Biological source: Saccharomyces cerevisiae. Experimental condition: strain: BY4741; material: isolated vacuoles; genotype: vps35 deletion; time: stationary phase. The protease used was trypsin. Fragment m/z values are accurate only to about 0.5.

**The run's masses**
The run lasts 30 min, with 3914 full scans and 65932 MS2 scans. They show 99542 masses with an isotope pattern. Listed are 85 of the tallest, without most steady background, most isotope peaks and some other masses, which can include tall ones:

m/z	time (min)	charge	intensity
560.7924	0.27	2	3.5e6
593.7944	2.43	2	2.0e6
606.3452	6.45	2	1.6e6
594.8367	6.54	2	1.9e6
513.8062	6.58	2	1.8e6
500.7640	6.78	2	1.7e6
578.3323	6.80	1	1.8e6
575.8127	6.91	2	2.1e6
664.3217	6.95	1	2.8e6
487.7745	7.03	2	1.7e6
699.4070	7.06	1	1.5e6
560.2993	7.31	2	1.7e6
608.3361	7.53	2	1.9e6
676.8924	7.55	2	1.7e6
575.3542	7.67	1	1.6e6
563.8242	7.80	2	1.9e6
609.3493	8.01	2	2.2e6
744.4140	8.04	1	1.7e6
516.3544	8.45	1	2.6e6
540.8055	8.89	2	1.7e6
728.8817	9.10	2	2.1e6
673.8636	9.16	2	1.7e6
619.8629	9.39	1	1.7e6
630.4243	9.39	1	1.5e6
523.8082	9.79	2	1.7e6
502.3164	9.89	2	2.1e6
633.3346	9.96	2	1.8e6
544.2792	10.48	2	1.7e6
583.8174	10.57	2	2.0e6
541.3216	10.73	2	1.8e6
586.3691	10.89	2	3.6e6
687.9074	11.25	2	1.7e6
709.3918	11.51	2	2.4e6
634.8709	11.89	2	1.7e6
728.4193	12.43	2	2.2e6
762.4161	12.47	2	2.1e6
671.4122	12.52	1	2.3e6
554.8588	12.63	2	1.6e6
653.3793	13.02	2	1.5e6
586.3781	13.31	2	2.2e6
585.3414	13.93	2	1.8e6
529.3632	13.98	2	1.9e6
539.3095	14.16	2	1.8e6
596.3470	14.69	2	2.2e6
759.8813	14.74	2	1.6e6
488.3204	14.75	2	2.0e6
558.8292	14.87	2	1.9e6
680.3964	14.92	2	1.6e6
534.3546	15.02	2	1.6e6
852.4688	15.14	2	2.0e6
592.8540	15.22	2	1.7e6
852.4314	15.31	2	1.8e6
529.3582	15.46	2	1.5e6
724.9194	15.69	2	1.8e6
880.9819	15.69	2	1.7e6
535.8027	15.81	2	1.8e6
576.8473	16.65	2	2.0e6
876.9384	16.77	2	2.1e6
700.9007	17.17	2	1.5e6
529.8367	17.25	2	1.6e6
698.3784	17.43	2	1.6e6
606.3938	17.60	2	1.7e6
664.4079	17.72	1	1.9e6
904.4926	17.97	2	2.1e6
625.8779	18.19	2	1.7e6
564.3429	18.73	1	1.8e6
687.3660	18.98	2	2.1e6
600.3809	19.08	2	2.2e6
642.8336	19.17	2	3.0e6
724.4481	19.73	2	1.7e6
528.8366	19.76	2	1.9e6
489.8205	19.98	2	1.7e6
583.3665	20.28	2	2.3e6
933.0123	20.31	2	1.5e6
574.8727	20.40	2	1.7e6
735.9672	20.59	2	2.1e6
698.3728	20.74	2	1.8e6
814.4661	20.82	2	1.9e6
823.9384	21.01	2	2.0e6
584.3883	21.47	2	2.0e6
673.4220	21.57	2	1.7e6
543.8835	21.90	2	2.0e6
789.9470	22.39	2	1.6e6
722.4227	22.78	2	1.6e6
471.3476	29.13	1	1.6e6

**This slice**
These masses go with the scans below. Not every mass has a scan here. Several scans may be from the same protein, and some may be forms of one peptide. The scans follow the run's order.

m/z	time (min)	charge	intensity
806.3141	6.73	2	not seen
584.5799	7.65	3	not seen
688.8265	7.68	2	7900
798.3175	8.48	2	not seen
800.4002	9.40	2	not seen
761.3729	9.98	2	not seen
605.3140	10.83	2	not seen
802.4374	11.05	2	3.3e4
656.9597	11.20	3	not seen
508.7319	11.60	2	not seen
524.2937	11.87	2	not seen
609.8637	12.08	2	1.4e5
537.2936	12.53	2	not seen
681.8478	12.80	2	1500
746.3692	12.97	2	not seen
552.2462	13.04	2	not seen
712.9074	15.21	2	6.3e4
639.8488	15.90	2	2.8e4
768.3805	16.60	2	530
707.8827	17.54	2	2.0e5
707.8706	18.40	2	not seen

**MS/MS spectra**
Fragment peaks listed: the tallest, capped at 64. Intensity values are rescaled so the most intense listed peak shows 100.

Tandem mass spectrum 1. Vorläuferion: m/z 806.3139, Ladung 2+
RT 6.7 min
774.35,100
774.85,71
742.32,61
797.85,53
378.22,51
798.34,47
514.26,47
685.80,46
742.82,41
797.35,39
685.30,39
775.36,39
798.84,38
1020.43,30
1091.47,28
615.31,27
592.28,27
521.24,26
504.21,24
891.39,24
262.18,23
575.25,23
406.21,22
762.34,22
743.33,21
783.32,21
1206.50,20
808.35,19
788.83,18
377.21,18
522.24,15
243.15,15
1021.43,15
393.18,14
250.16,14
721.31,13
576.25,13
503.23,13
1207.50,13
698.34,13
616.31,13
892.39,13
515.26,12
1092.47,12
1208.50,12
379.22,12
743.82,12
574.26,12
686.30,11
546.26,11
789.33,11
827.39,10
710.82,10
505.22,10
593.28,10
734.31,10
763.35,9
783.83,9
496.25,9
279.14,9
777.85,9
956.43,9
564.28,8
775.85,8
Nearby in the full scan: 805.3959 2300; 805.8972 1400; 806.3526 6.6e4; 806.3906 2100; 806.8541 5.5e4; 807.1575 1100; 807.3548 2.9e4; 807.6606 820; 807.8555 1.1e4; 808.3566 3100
Sequences that fit: {"GANYDAEEM(ox)THDDK": 0.99}
Peak labels:
m/z 742.32: y12++
m/z 378.22: a4
m/z 514.26: y4
m/z 797.35: parent-H2O++
m/z 685.30: y11++
m/z 1020.43: y8
m/z 1091.47: y9
m/z 615.31: y5
m/z 592.28: b6
m/z 521.24: b5
m/z 504.21: b5-NH3
m/z 891.39: y7
m/z 262.18: y2
m/z 575.25: b6-NH3
m/z 406.21: b4
m/z 762.34: y6
m/z 1206.50: y10
m/z 377.21: y3
m/z 243.15: b3
m/z 1021.43: y8 isotope
m/z 721.31: b7
m/z 503.23: b5-H2O
m/z 1207.50: y10 isotope
m/z 616.31: y5 isotope
m/z 892.39: y7 isotope
m/z 515.26: y4 isotope
m/z 1092.47: y9 isotope
m/z 574.26: b6-H2O
m/z 546.26: y9++
m/z 505.22: b5-NH3 isotope
m/z 593.28: b6 isotope
m/z 763.35: y6 isotope
m/z 496.25: y4-H2O
m/z 777.85: y13++
m/z 564.28: a6

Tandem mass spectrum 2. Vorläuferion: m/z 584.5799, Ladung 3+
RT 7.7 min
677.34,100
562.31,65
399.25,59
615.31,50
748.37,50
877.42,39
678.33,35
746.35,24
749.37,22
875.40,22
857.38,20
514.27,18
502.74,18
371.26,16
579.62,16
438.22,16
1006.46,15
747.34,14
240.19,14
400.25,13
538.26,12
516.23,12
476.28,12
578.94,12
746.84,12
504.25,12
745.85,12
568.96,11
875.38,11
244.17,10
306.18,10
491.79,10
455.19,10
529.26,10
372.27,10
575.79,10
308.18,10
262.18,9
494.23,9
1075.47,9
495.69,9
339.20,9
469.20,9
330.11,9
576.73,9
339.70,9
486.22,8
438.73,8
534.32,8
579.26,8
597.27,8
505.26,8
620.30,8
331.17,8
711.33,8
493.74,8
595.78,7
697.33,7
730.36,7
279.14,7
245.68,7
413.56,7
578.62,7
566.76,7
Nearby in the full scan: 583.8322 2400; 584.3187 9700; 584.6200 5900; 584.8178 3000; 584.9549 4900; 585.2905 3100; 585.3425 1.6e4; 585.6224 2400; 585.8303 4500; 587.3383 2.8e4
Against scan 1, this peptide measures about 140.10 Da heavier. Shared peaks include scan 1's y2, y4 and y5.
Sequences that fit: {"RGANYDAEEMTHDDK": 0.99}
Peak labels:
m/z 677.34: b6 or y11++
m/z 562.31: b5
m/z 399.25: b4
m/z 615.31: y5
m/z 748.37: b7
m/z 877.42: b8
m/z 746.35: y6
m/z 749.37: b7 isotope
m/z 875.40: y7
m/z 514.27: y4
m/z 502.74: y8++
m/z 371.26: a4
m/z 438.22: y7++
m/z 1006.46: b9
m/z 400.25: b4 isotope
m/z 538.26: y9++
m/z 578.94: parent-H2O+++
m/z 745.85: b13++
m/z 244.17: y2-H2O
m/z 308.18: y5++
m/z 262.18: y2
m/z 1075.47: y9
m/z 339.20: b6++
m/z 534.32: a5
m/z 597.27: y5-H2O
m/z 493.74: y8-H2O++
m/z 595.78: y10++
m/z 730.36: b7-H2O

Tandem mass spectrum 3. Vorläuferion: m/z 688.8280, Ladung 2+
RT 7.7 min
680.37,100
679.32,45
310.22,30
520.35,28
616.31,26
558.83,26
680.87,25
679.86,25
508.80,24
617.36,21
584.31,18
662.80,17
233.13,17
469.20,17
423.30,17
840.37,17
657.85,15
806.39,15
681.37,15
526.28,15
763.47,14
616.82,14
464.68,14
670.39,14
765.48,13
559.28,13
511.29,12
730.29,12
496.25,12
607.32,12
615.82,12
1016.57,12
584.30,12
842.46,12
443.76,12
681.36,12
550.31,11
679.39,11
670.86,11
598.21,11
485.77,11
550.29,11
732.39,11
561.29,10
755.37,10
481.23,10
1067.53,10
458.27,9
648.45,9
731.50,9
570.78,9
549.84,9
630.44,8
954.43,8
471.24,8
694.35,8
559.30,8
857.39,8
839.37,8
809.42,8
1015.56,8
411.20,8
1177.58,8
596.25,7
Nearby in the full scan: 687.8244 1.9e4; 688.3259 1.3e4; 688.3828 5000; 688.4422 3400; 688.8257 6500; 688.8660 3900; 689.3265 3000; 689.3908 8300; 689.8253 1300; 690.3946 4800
Sequences that fit: {"EMTHDDKPLYK": 0.99}
Peak labels:
m/z 679.32: parent-H2O++
m/z 310.22: y2
m/z 520.35: y4
m/z 558.83: y9++
m/z 233.13: a2
m/z 423.30: y3
m/z 840.37: b7-NH3
m/z 763.47: y6
m/z 481.23: b4-H2O
m/z 1067.53: b9
m/z 648.45: y5
m/z 954.43: b8
m/z 471.24: a4
m/z 857.39: b7
m/z 839.37: b7-H2O
m/z 1015.56: y8
m/z 596.25: b5-H2O

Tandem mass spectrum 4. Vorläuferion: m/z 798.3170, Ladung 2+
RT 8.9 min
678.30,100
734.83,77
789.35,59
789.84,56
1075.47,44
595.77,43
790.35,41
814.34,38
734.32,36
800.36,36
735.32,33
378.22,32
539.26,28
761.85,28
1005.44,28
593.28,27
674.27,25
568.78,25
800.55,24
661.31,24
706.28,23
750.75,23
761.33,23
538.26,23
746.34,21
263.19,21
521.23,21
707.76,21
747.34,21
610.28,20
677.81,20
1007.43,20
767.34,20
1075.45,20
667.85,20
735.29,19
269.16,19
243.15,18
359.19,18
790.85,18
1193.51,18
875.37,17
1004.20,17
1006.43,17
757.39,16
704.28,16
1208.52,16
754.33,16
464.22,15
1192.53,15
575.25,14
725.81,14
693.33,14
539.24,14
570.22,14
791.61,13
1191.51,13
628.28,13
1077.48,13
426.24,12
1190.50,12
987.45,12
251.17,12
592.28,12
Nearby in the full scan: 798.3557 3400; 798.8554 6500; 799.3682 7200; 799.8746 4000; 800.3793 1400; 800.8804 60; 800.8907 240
Compared with scan 1, this peptide measures about 15.99 Da lighter. The peaks in common include scan 1's b3, b5 and b6. Shifted by that mass, divided by the ion's charge: that scan's y6 to 746.34, y7 to 875.37, y8 to 1004.20, y9 to 1075.47, y9++ to 538.26.
Sequences that fit: {"GANYDAEEMTHDDK": 0.99}
Peak labels:
m/z 789.35: parent-H2O++
m/z 1075.47: y9
m/z 595.77: y10++
m/z 734.32: y12++
m/z 378.22: a4
m/z 538.26: y9++
m/z 746.34: y6
m/z 521.23: b5
m/z 243.15: b3
m/z 359.19: y3-H2O
m/z 875.37: y7
m/z 1004.20: y8
m/z 704.28: b7-NH3
m/z 575.25: b6-NH3
m/z 1190.50: y10
m/z 592.28: b6

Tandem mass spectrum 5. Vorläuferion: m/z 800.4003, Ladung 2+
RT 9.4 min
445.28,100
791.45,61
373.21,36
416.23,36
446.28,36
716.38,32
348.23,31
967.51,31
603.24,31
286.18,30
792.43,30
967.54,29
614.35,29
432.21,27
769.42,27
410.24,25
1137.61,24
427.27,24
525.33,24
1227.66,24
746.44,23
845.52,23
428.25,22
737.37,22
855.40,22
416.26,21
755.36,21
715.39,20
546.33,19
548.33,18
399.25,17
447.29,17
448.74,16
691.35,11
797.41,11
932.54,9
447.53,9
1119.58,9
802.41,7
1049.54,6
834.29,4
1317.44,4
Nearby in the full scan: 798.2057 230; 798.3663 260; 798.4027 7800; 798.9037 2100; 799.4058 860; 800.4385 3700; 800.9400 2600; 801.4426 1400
Sequences that fit: {"AVDSASHSVLSTPSNK": 0.99}
Peak labels:
m/z 445.28: y4
m/z 791.45: parent-H2O++
m/z 373.21: b4
m/z 416.23: a5
m/z 446.28: y4 isotope
m/z 348.23: y3
m/z 967.51: b10
m/z 286.18: b3
m/z 614.35: y12++
m/z 1137.61: b12-H2O
m/z 427.27: y4-H2O or b5-NH3
m/z 1227.66: y12
m/z 746.44: y7
m/z 845.52: y8
m/z 737.37: b8-H2O
m/z 755.36: b8
m/z 715.39: y14++
m/z 546.33: y5
m/z 932.54: y9

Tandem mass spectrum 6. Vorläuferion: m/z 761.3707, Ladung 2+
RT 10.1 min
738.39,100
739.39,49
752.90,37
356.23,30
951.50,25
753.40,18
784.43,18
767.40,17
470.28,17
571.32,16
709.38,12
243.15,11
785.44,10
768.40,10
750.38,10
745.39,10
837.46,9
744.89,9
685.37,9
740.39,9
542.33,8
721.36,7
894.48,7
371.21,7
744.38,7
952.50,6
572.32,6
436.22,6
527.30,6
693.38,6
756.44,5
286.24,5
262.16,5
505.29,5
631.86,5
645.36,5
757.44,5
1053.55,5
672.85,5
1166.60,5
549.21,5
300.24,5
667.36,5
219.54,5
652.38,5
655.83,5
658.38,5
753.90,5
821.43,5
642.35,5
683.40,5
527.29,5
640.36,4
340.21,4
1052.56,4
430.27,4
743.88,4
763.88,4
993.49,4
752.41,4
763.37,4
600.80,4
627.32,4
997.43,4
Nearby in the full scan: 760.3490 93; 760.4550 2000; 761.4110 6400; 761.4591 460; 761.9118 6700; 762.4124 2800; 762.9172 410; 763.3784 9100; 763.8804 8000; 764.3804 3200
Sequences that fit: {"NQLNTGGVPNGVHNT": 0.99}
Peak labels:
m/z 738.39: y7
m/z 739.39: y7 isotope
m/z 356.23: b3
m/z 951.50: y10
m/z 784.43: b8
m/z 767.40: b8-NH3
m/z 470.28: y4 or b4
m/z 571.32: b5
m/z 243.15: b2
m/z 785.44: b8 isotope
m/z 768.40: b8-NH3 isotope
m/z 837.46: y8
m/z 685.37: b7
m/z 721.36: y7-NH3
m/z 894.48: y9
m/z 371.21: y3
m/z 952.50: y10 isotope
m/z 572.32: b5 isotope
m/z 527.30: y5
m/z 756.44: a8
m/z 1166.60: y12
m/z 667.36: b7-H2O
m/z 640.36: y13++
m/z 752.41: parent-H2O++

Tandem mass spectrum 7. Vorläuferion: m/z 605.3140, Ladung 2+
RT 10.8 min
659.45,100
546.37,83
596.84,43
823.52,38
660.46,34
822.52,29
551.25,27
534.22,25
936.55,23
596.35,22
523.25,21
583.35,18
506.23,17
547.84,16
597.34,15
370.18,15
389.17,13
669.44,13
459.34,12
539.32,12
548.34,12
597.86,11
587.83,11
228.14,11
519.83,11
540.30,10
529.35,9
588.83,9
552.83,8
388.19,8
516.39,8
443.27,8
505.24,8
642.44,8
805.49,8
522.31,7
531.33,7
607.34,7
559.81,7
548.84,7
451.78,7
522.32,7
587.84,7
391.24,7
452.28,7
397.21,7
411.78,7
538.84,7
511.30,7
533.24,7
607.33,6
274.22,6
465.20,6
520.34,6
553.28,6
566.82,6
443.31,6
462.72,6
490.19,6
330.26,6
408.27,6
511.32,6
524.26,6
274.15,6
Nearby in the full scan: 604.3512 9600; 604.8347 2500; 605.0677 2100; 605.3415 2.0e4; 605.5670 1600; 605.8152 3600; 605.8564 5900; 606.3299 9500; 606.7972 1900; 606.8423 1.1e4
Sequences that fit: {"DGTNYLSK(cam)VR": 0.75}
Peak labels:
m/z 659.45: y5
m/z 546.37: y4
m/z 660.46: y5 isotope
m/z 822.52: y6
m/z 551.25: b5
m/z 534.22: b5-NH3
m/z 936.55: y7
m/z 596.35: parent-H2O++
m/z 523.25: a5
m/z 547.84: y9++
m/z 370.18: b4-H2O
m/z 459.34: y3
m/z 529.35: y4-NH3
m/z 388.19: b4
m/z 642.44: y5-NH3
m/z 805.49: y6-NH3
m/z 411.78: y6++
m/z 533.24: b5-H2O
m/z 330.26: y5++

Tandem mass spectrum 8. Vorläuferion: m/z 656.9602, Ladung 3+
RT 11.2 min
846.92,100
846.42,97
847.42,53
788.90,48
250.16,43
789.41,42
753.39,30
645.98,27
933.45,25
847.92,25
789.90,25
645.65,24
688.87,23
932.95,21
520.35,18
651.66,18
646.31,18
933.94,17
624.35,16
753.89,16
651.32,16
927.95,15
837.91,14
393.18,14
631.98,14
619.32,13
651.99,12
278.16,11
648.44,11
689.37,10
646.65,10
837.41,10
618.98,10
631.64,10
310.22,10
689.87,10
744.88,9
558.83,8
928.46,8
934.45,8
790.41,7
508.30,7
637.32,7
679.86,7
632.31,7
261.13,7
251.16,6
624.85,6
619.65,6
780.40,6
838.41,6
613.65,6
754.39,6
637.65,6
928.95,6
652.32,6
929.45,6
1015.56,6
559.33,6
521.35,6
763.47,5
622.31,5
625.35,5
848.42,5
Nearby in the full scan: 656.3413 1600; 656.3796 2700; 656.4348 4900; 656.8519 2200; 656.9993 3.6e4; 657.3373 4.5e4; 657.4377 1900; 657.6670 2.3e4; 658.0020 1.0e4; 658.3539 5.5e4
Relative to scan 3, the neutral mass is about 592.22 Da heavier. Recurring here: scan 3's y2, y4, y5, y6, y8 and y9++.
Sequences that fit: {"NYDAEEMTHDDKPLYK": 0.99}
Peak labels:
m/z 846.42: y14++
m/z 788.90: y13++
m/z 250.16: a2
m/z 753.39: y12++
m/z 688.87: y11++
m/z 520.35: y4
m/z 624.35: y10++
m/z 651.32: parent-H2O+++
m/z 927.95: y15++
m/z 393.18: b3
m/z 619.32: y15+++
m/z 278.16: b2
m/z 648.44: y5
m/z 310.22: y2
m/z 558.83: y9++
m/z 508.30: y8++
m/z 679.86: y11-H2O++
m/z 1015.56: y8
m/z 521.35: y4 isotope
m/z 763.47: y6

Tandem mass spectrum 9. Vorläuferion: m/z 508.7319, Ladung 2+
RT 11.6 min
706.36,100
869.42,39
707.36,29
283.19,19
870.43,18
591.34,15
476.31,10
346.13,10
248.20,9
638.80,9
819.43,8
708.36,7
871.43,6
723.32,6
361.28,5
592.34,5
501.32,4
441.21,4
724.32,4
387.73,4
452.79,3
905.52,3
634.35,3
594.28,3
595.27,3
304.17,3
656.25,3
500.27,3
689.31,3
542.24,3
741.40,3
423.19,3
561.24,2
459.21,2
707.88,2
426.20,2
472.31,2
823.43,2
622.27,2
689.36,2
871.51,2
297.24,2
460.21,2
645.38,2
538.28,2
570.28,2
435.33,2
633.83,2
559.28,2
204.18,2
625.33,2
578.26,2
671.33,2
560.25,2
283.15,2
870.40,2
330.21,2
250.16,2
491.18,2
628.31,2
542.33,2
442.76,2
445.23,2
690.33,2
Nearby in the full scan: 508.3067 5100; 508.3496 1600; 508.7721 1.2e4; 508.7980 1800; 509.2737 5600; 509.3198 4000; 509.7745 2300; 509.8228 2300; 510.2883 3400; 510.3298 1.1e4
Sequences that fit: {"FYDDDITK": 0.99}
Peak labels:
m/z 706.36: y6
m/z 869.42: y7
m/z 707.36: y6 isotope
m/z 283.19: a2
m/z 870.43: b7
m/z 591.34: y5
m/z 476.31: y4
m/z 248.20: y2
m/z 871.43: b7 isotope
m/z 361.28: y3
m/z 592.34: y5 isotope
m/z 656.25: b5
m/z 689.31: y6-NH3
m/z 426.20: b3

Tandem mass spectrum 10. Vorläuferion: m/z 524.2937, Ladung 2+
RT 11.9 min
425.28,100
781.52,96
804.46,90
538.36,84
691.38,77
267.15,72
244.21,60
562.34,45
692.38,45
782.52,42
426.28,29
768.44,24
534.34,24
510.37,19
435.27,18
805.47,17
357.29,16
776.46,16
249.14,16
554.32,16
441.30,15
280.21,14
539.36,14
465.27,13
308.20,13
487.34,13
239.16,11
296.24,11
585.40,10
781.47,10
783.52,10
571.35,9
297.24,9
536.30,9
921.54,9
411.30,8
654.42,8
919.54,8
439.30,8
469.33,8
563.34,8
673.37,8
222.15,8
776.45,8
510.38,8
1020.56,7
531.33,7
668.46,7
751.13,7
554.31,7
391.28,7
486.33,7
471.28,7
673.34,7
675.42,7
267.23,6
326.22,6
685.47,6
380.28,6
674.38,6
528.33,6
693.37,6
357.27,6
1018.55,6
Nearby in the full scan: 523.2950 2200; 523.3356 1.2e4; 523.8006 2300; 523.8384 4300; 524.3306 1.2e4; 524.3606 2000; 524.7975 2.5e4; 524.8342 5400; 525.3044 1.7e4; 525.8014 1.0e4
Sequences that fit: {"HEPVVEIPK": 0.99}
Peak labels:
m/z 781.52: y7
m/z 804.46: b7
m/z 691.38: b6
m/z 267.15: b2
m/z 244.21: y2
m/z 562.34: b5
m/z 692.38: b6 isotope
m/z 782.52: y7 isotope
m/z 534.34: a5
m/z 435.27: a4
m/z 805.47: b7 isotope
m/z 357.29: y3
m/z 776.46: a7
m/z 249.14: b2-H2O
m/z 239.16: a2
m/z 585.40: y5
m/z 469.33: y4-NH3
m/z 563.34: b5 isotope
m/z 673.37: b6-H2O
m/z 391.28: y7++
m/z 486.33: y4

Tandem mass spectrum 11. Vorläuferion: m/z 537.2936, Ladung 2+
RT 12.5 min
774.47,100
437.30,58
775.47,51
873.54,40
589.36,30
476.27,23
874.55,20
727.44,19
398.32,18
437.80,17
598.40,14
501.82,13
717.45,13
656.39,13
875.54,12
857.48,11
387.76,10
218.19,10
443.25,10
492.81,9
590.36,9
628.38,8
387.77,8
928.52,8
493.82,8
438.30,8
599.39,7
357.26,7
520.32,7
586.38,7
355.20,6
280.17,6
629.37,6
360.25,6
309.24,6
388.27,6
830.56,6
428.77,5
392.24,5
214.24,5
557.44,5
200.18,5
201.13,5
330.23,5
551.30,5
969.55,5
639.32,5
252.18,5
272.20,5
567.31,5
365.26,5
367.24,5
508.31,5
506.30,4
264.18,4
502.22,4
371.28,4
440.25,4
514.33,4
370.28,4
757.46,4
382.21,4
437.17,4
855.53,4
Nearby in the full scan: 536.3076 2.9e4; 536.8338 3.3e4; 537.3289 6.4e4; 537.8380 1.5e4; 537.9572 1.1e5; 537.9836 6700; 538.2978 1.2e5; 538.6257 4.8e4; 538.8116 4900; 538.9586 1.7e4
Sequences that fit: {"AEVGKIEEAK": 0.99}
Peak labels:
m/z 774.47: y7
m/z 437.30: y8++
m/z 775.47: y7 isotope
m/z 873.54: y8
m/z 589.36: y5
m/z 476.27: y4
m/z 874.55: y8 isotope
m/z 727.44: b7
m/z 598.40: b6
m/z 501.82: y9++
m/z 717.45: y6
m/z 387.76: y7++
m/z 218.19: y2
m/z 492.81: y9-H2O++
m/z 590.36: y5 isotope
m/z 599.39: b6 isotope
m/z 357.26: b4
m/z 200.18: y2-H2O
m/z 330.23: y3-NH3
m/z 272.20: a3
m/z 757.46: y7-NH3
m/z 855.53: y8-H2O

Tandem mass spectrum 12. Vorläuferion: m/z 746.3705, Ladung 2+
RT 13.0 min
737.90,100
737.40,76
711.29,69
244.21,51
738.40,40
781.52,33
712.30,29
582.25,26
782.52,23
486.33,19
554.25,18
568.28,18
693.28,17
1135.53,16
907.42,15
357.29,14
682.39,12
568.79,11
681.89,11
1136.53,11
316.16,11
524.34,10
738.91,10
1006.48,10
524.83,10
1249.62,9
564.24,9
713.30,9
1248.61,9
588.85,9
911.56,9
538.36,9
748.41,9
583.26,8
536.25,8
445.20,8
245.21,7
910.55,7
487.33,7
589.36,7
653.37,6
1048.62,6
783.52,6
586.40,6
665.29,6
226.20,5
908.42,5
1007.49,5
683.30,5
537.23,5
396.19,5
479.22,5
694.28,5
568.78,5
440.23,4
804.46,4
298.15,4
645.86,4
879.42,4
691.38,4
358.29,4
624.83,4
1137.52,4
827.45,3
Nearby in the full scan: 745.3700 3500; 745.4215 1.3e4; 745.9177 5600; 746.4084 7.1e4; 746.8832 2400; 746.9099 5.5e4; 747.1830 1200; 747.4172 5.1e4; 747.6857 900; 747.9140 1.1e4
Relative to scan 10, the neutral mass is about 444.15 Da heavier. The peaks in common include that scan's y2, y3, y4 and y7. Moved by the same mass: that scan's b2 to 711.29 (b6 here), b5 to 1006.48 (b9 here), b6 to 1135.53 (b10 here), b7 to 1248.61 (b11 here).
Sequences that fit: {"EGEEHEPVVEIPK": 0.99}
Peak labels:
m/z 737.40: parent-H2O++
m/z 711.29: b6
m/z 244.21: y2
m/z 781.52: y7
m/z 712.30: b6 isotope
m/z 582.25: b5
m/z 486.33: y4
m/z 554.25: a5
m/z 568.28: b10++ or y5-NH3
m/z 693.28: b6-H2O
m/z 1135.53: b10
m/z 907.42: b8
m/z 357.29: y3
m/z 681.89: y12++
m/z 1136.53: b10 isotope
m/z 316.16: b3
m/z 524.34: y9++
m/z 1006.48: b9
m/z 564.24: b5-H2O
m/z 1248.61: b11
m/z 588.85: y10++
m/z 583.26: b5 isotope
m/z 445.20: b4
m/z 910.55: y8
m/z 487.33: y4 isotope
m/z 653.37: y11++
m/z 226.20: y2-H2O
m/z 908.42: b8 isotope
m/z 1007.49: b9 isotope
m/z 298.15: b3-H2O
m/z 879.42: a8
m/z 358.29: y3 isotope
m/z 624.83: b11++

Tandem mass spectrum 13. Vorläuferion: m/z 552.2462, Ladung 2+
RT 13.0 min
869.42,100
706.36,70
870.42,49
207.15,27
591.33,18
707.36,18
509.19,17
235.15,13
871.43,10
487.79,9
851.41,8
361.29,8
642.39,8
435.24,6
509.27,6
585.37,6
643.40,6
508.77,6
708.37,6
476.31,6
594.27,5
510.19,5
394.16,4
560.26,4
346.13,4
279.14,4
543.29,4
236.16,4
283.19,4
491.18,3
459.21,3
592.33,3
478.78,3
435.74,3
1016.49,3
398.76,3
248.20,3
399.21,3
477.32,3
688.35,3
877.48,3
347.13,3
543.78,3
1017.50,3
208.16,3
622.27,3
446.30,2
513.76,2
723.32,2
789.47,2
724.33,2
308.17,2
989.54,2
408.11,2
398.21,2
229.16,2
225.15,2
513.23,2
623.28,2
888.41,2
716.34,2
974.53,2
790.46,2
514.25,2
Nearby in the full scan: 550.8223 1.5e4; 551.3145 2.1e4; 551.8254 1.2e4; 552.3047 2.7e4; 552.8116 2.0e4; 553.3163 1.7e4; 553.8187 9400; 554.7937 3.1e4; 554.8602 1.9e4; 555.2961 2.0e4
Compared with scan 9, this peptide measures about 87.03 Da heavier. Recurring here: scan 9's y2, y3, y4, y5, y6 and y7. Shifted by that mass: that scan's b3 to 513.23 (b4 here).
Sequences that fit: {"SFYDDDITK": 0.99}
Peak labels:
m/z 869.42: y7
m/z 706.36: y6
m/z 870.42: y7 isotope
m/z 207.15: a2
m/z 591.33: y5
m/z 707.36: y6 isotope
m/z 509.19: y8++
m/z 235.15: b2
m/z 851.41: y7-H2O
m/z 361.29: y3
m/z 435.24: y7++
m/z 476.31: y4
m/z 543.29: parent-H2O++
m/z 592.33: y5 isotope
m/z 1016.49: y8
m/z 248.20: y2
m/z 688.35: y6-H2O
m/z 1017.50: y8 isotope
m/z 398.21: b3
m/z 513.23: b4

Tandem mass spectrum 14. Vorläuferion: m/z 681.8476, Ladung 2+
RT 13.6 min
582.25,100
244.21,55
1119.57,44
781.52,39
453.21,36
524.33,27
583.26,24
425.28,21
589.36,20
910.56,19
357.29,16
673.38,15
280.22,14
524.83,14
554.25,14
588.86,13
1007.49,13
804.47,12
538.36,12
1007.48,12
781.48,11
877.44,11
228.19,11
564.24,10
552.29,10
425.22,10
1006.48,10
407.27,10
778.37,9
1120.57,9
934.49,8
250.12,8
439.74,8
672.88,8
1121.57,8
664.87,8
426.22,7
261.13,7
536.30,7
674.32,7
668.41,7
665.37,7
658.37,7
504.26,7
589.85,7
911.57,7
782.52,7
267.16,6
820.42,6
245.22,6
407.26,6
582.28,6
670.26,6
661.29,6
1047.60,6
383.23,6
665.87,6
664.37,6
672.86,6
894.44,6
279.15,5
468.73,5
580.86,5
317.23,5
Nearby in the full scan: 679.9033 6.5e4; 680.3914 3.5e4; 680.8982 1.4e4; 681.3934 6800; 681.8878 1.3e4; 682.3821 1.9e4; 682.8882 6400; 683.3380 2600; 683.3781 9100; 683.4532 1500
Compared with scan 12, this peptide measures about 129.05 Da lighter. The peaks in common include that scan's y2, y3, y7, y8, y9++ and y10++. Moved by the same mass: that scan's b5 to 453.21 (b4 here), b6 to 582.25 (b5 here), b8 to 778.37 (b7 here), b9 to 877.44 (b8 here), b10 to 1006.48 (b9 here).
Sequences that fit: {"GEEHEPVVEIPK": 0.99}
Peak labels:
m/z 582.25: b5
m/z 244.21: y2
m/z 1119.57: b10
m/z 781.52: y7
m/z 453.21: b4
m/z 524.33: y9++
m/z 425.28: a4
m/z 910.56: y8
m/z 357.29: y3
m/z 554.25: a5
m/z 588.86: y10++
m/z 877.44: b8
m/z 564.24: b5-H2O
m/z 1006.48: b9
m/z 778.37: b7
m/z 1120.57: b10 isotope
m/z 672.88: parent-H2O++
m/z 911.57: y8 isotope
m/z 782.52: y7 isotope
m/z 661.29: b6-H2O
m/z 1047.60: y9

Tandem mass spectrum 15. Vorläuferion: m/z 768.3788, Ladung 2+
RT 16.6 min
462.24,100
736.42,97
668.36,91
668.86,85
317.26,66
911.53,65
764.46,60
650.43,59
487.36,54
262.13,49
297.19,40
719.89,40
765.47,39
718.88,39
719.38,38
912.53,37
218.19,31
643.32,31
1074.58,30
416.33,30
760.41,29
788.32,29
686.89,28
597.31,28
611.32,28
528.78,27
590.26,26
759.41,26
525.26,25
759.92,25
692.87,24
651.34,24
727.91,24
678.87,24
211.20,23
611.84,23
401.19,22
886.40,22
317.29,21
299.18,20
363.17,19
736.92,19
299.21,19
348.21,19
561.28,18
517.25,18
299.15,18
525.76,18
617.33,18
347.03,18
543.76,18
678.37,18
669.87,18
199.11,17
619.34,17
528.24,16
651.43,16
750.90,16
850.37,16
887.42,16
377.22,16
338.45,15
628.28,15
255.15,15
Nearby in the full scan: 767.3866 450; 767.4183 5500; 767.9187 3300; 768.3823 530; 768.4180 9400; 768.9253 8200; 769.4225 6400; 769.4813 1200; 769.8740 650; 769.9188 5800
Sequences that fit: {"VTNM(ox)YFNYAVVAK": 0.99}
Peak labels:
m/z 462.24: b4
m/z 668.36: y11++
m/z 317.26: y3
m/z 911.53: y8
m/z 764.46: y7
m/z 650.43: y6
m/z 487.36: y5
m/z 297.19: b3-H2O
m/z 718.88: y12++
m/z 912.53: y8 isotope
m/z 218.19: y2
m/z 1074.58: y9
m/z 416.33: y4
m/z 597.31: a5
m/z 611.32: y10++
m/z 759.41: parent-H2O++
m/z 651.34: y6 isotope
m/z 886.40: b7
m/z 299.18: y3-H2O
m/z 887.42: b7 isotope

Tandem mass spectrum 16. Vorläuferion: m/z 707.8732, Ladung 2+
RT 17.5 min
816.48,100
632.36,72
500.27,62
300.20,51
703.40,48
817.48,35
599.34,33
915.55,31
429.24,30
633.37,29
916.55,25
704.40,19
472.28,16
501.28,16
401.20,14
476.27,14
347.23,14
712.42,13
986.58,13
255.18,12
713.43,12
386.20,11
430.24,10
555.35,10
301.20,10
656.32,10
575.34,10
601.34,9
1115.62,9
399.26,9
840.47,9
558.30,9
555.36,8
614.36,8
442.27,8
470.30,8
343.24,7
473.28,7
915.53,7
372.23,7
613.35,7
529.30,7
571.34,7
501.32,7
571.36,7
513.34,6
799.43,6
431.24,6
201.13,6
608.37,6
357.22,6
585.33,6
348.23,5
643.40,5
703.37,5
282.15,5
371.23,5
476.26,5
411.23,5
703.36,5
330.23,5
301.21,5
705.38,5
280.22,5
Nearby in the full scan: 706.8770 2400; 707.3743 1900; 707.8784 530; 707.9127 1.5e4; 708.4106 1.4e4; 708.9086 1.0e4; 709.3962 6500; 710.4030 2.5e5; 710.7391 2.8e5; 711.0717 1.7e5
Sequences that fit: {"AEVEAVLAGVEAEK": 0.99}
Peak labels:
m/z 816.48: y8
m/z 632.36: y6
m/z 500.27: b5
m/z 300.20: b3
m/z 703.40: y7
m/z 817.48: y8 isotope
m/z 599.34: b6
m/z 915.55: y9
m/z 429.24: b4
m/z 633.37: y6 isotope
m/z 704.40: y7 isotope
m/z 472.28: a5
m/z 501.28: b5 isotope
m/z 401.20: a4
m/z 476.27: y4
m/z 347.23: y3
m/z 712.42: b7
m/z 986.58: y10
m/z 430.24: b4 isotope
m/z 575.34: y5
m/z 1115.62: y11
m/z 840.47: b9
m/z 558.30: y5-NH3 or y11++
m/z 614.36: y6-H2O
m/z 343.24: y7-H2O++
m/z 571.34: a6
m/z 799.43: y8-NH3
m/z 201.13: b2
m/z 282.15: b3-H2O
m/z 411.23: b4-H2O
m/z 330.23: y3-NH3

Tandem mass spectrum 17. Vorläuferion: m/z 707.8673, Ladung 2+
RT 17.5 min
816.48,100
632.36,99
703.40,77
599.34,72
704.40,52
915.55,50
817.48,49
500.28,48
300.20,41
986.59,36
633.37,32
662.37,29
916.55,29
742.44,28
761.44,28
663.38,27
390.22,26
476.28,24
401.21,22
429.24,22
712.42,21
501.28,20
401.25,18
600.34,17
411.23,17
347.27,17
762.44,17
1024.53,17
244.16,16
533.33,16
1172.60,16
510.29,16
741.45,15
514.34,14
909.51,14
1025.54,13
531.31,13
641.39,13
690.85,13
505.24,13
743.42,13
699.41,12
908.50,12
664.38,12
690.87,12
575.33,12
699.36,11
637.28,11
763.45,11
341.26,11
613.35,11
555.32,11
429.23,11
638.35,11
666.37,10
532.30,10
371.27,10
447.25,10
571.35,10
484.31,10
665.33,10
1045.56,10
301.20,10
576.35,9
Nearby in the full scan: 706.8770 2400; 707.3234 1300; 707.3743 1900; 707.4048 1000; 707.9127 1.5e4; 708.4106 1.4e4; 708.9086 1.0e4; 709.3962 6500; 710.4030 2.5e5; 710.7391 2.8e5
Same precursor as scan 16 and at about the same time. Recurring here: scan 16's y3, y4, y5, y6, y7, y8, y9 and y10.
Sequences that fit: {"AEVEAVLAGVEAEK": 0.90}
Peak labels:
m/z 816.48: y8
m/z 632.36: y6
m/z 703.40: y7
m/z 599.34: b6
m/z 915.55: y9
m/z 817.48: y8 isotope
m/z 500.28: b5
m/z 300.20: b3
m/z 986.59: y10
m/z 633.37: y6 isotope
m/z 916.55: y9 isotope
m/z 476.28: y4
m/z 401.21: a4
m/z 429.24: b4
m/z 712.42: b7
m/z 501.28: b5 isotope
m/z 600.34: b6 isotope
m/z 411.23: b4-H2O
m/z 347.27: y3
m/z 575.33: y5
m/z 571.35: a6

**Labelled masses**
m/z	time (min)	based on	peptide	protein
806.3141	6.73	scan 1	GANYDAEEM(ox)THDDK	HXT7
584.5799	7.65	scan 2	RGANYDAEEMTHDDK	HXT7
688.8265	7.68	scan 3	EMTHDDKPLYK	HXT7
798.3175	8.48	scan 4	GANYDAEEMTHDDK	HXT7
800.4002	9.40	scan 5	AVDSASHSVLSTPSNK	HXT7 (or a close relative)
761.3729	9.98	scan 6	NQLNTGGVPNGVHNT	NSG1
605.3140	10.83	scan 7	DGTNYLSK(cam)VR (uncertain)	HXT7 (or a close relative), if the peptide is right
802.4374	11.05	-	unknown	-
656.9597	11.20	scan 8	NYDAEEMTHDDKPLYK	HXT7
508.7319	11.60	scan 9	FYDDDITK	NSG1
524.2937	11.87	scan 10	HEPVVEIPK	HXT7 (or a close relative)
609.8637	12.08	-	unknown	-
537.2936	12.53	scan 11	AEVGKIEEAK	HXT7 (or a close relative)
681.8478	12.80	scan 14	GEEHEPVVEIPK	HXT7 (or a close relative)
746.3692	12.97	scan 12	EGEEHEPVVEIPK	HXT7 (or a close relative)
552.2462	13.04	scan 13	SFYDDDITK	NSG1
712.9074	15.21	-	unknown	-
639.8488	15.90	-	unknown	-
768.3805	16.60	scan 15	VTNM(ox)YFNYAVVAK	ERO1
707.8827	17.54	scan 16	AEVEAVLAGVEAEK	HXT7 (or a close relative)
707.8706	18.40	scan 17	AEVEAVLAGVEAEK	HXT7 (or a close relative)

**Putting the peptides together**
- Scans 1, 2, 3, 4, 5, 8, 10, 11, 12, 14, 16 and 17: 10 peptides of High-affinity hexose transporter HXT7 (HXT7, P39004). These scans cover residues 18-33, 44-56, 264-273, 291-304 and 546-564 of its 570 residues. 6 of the peptides could also come from a close relative. Scan 7 may belong here too.
- Scans 6, 9 and 13: 3 peptides of Protein NSG1 (NSG1, P38837). These scans cover residues 8-22 and 53-61 of its 291 residues.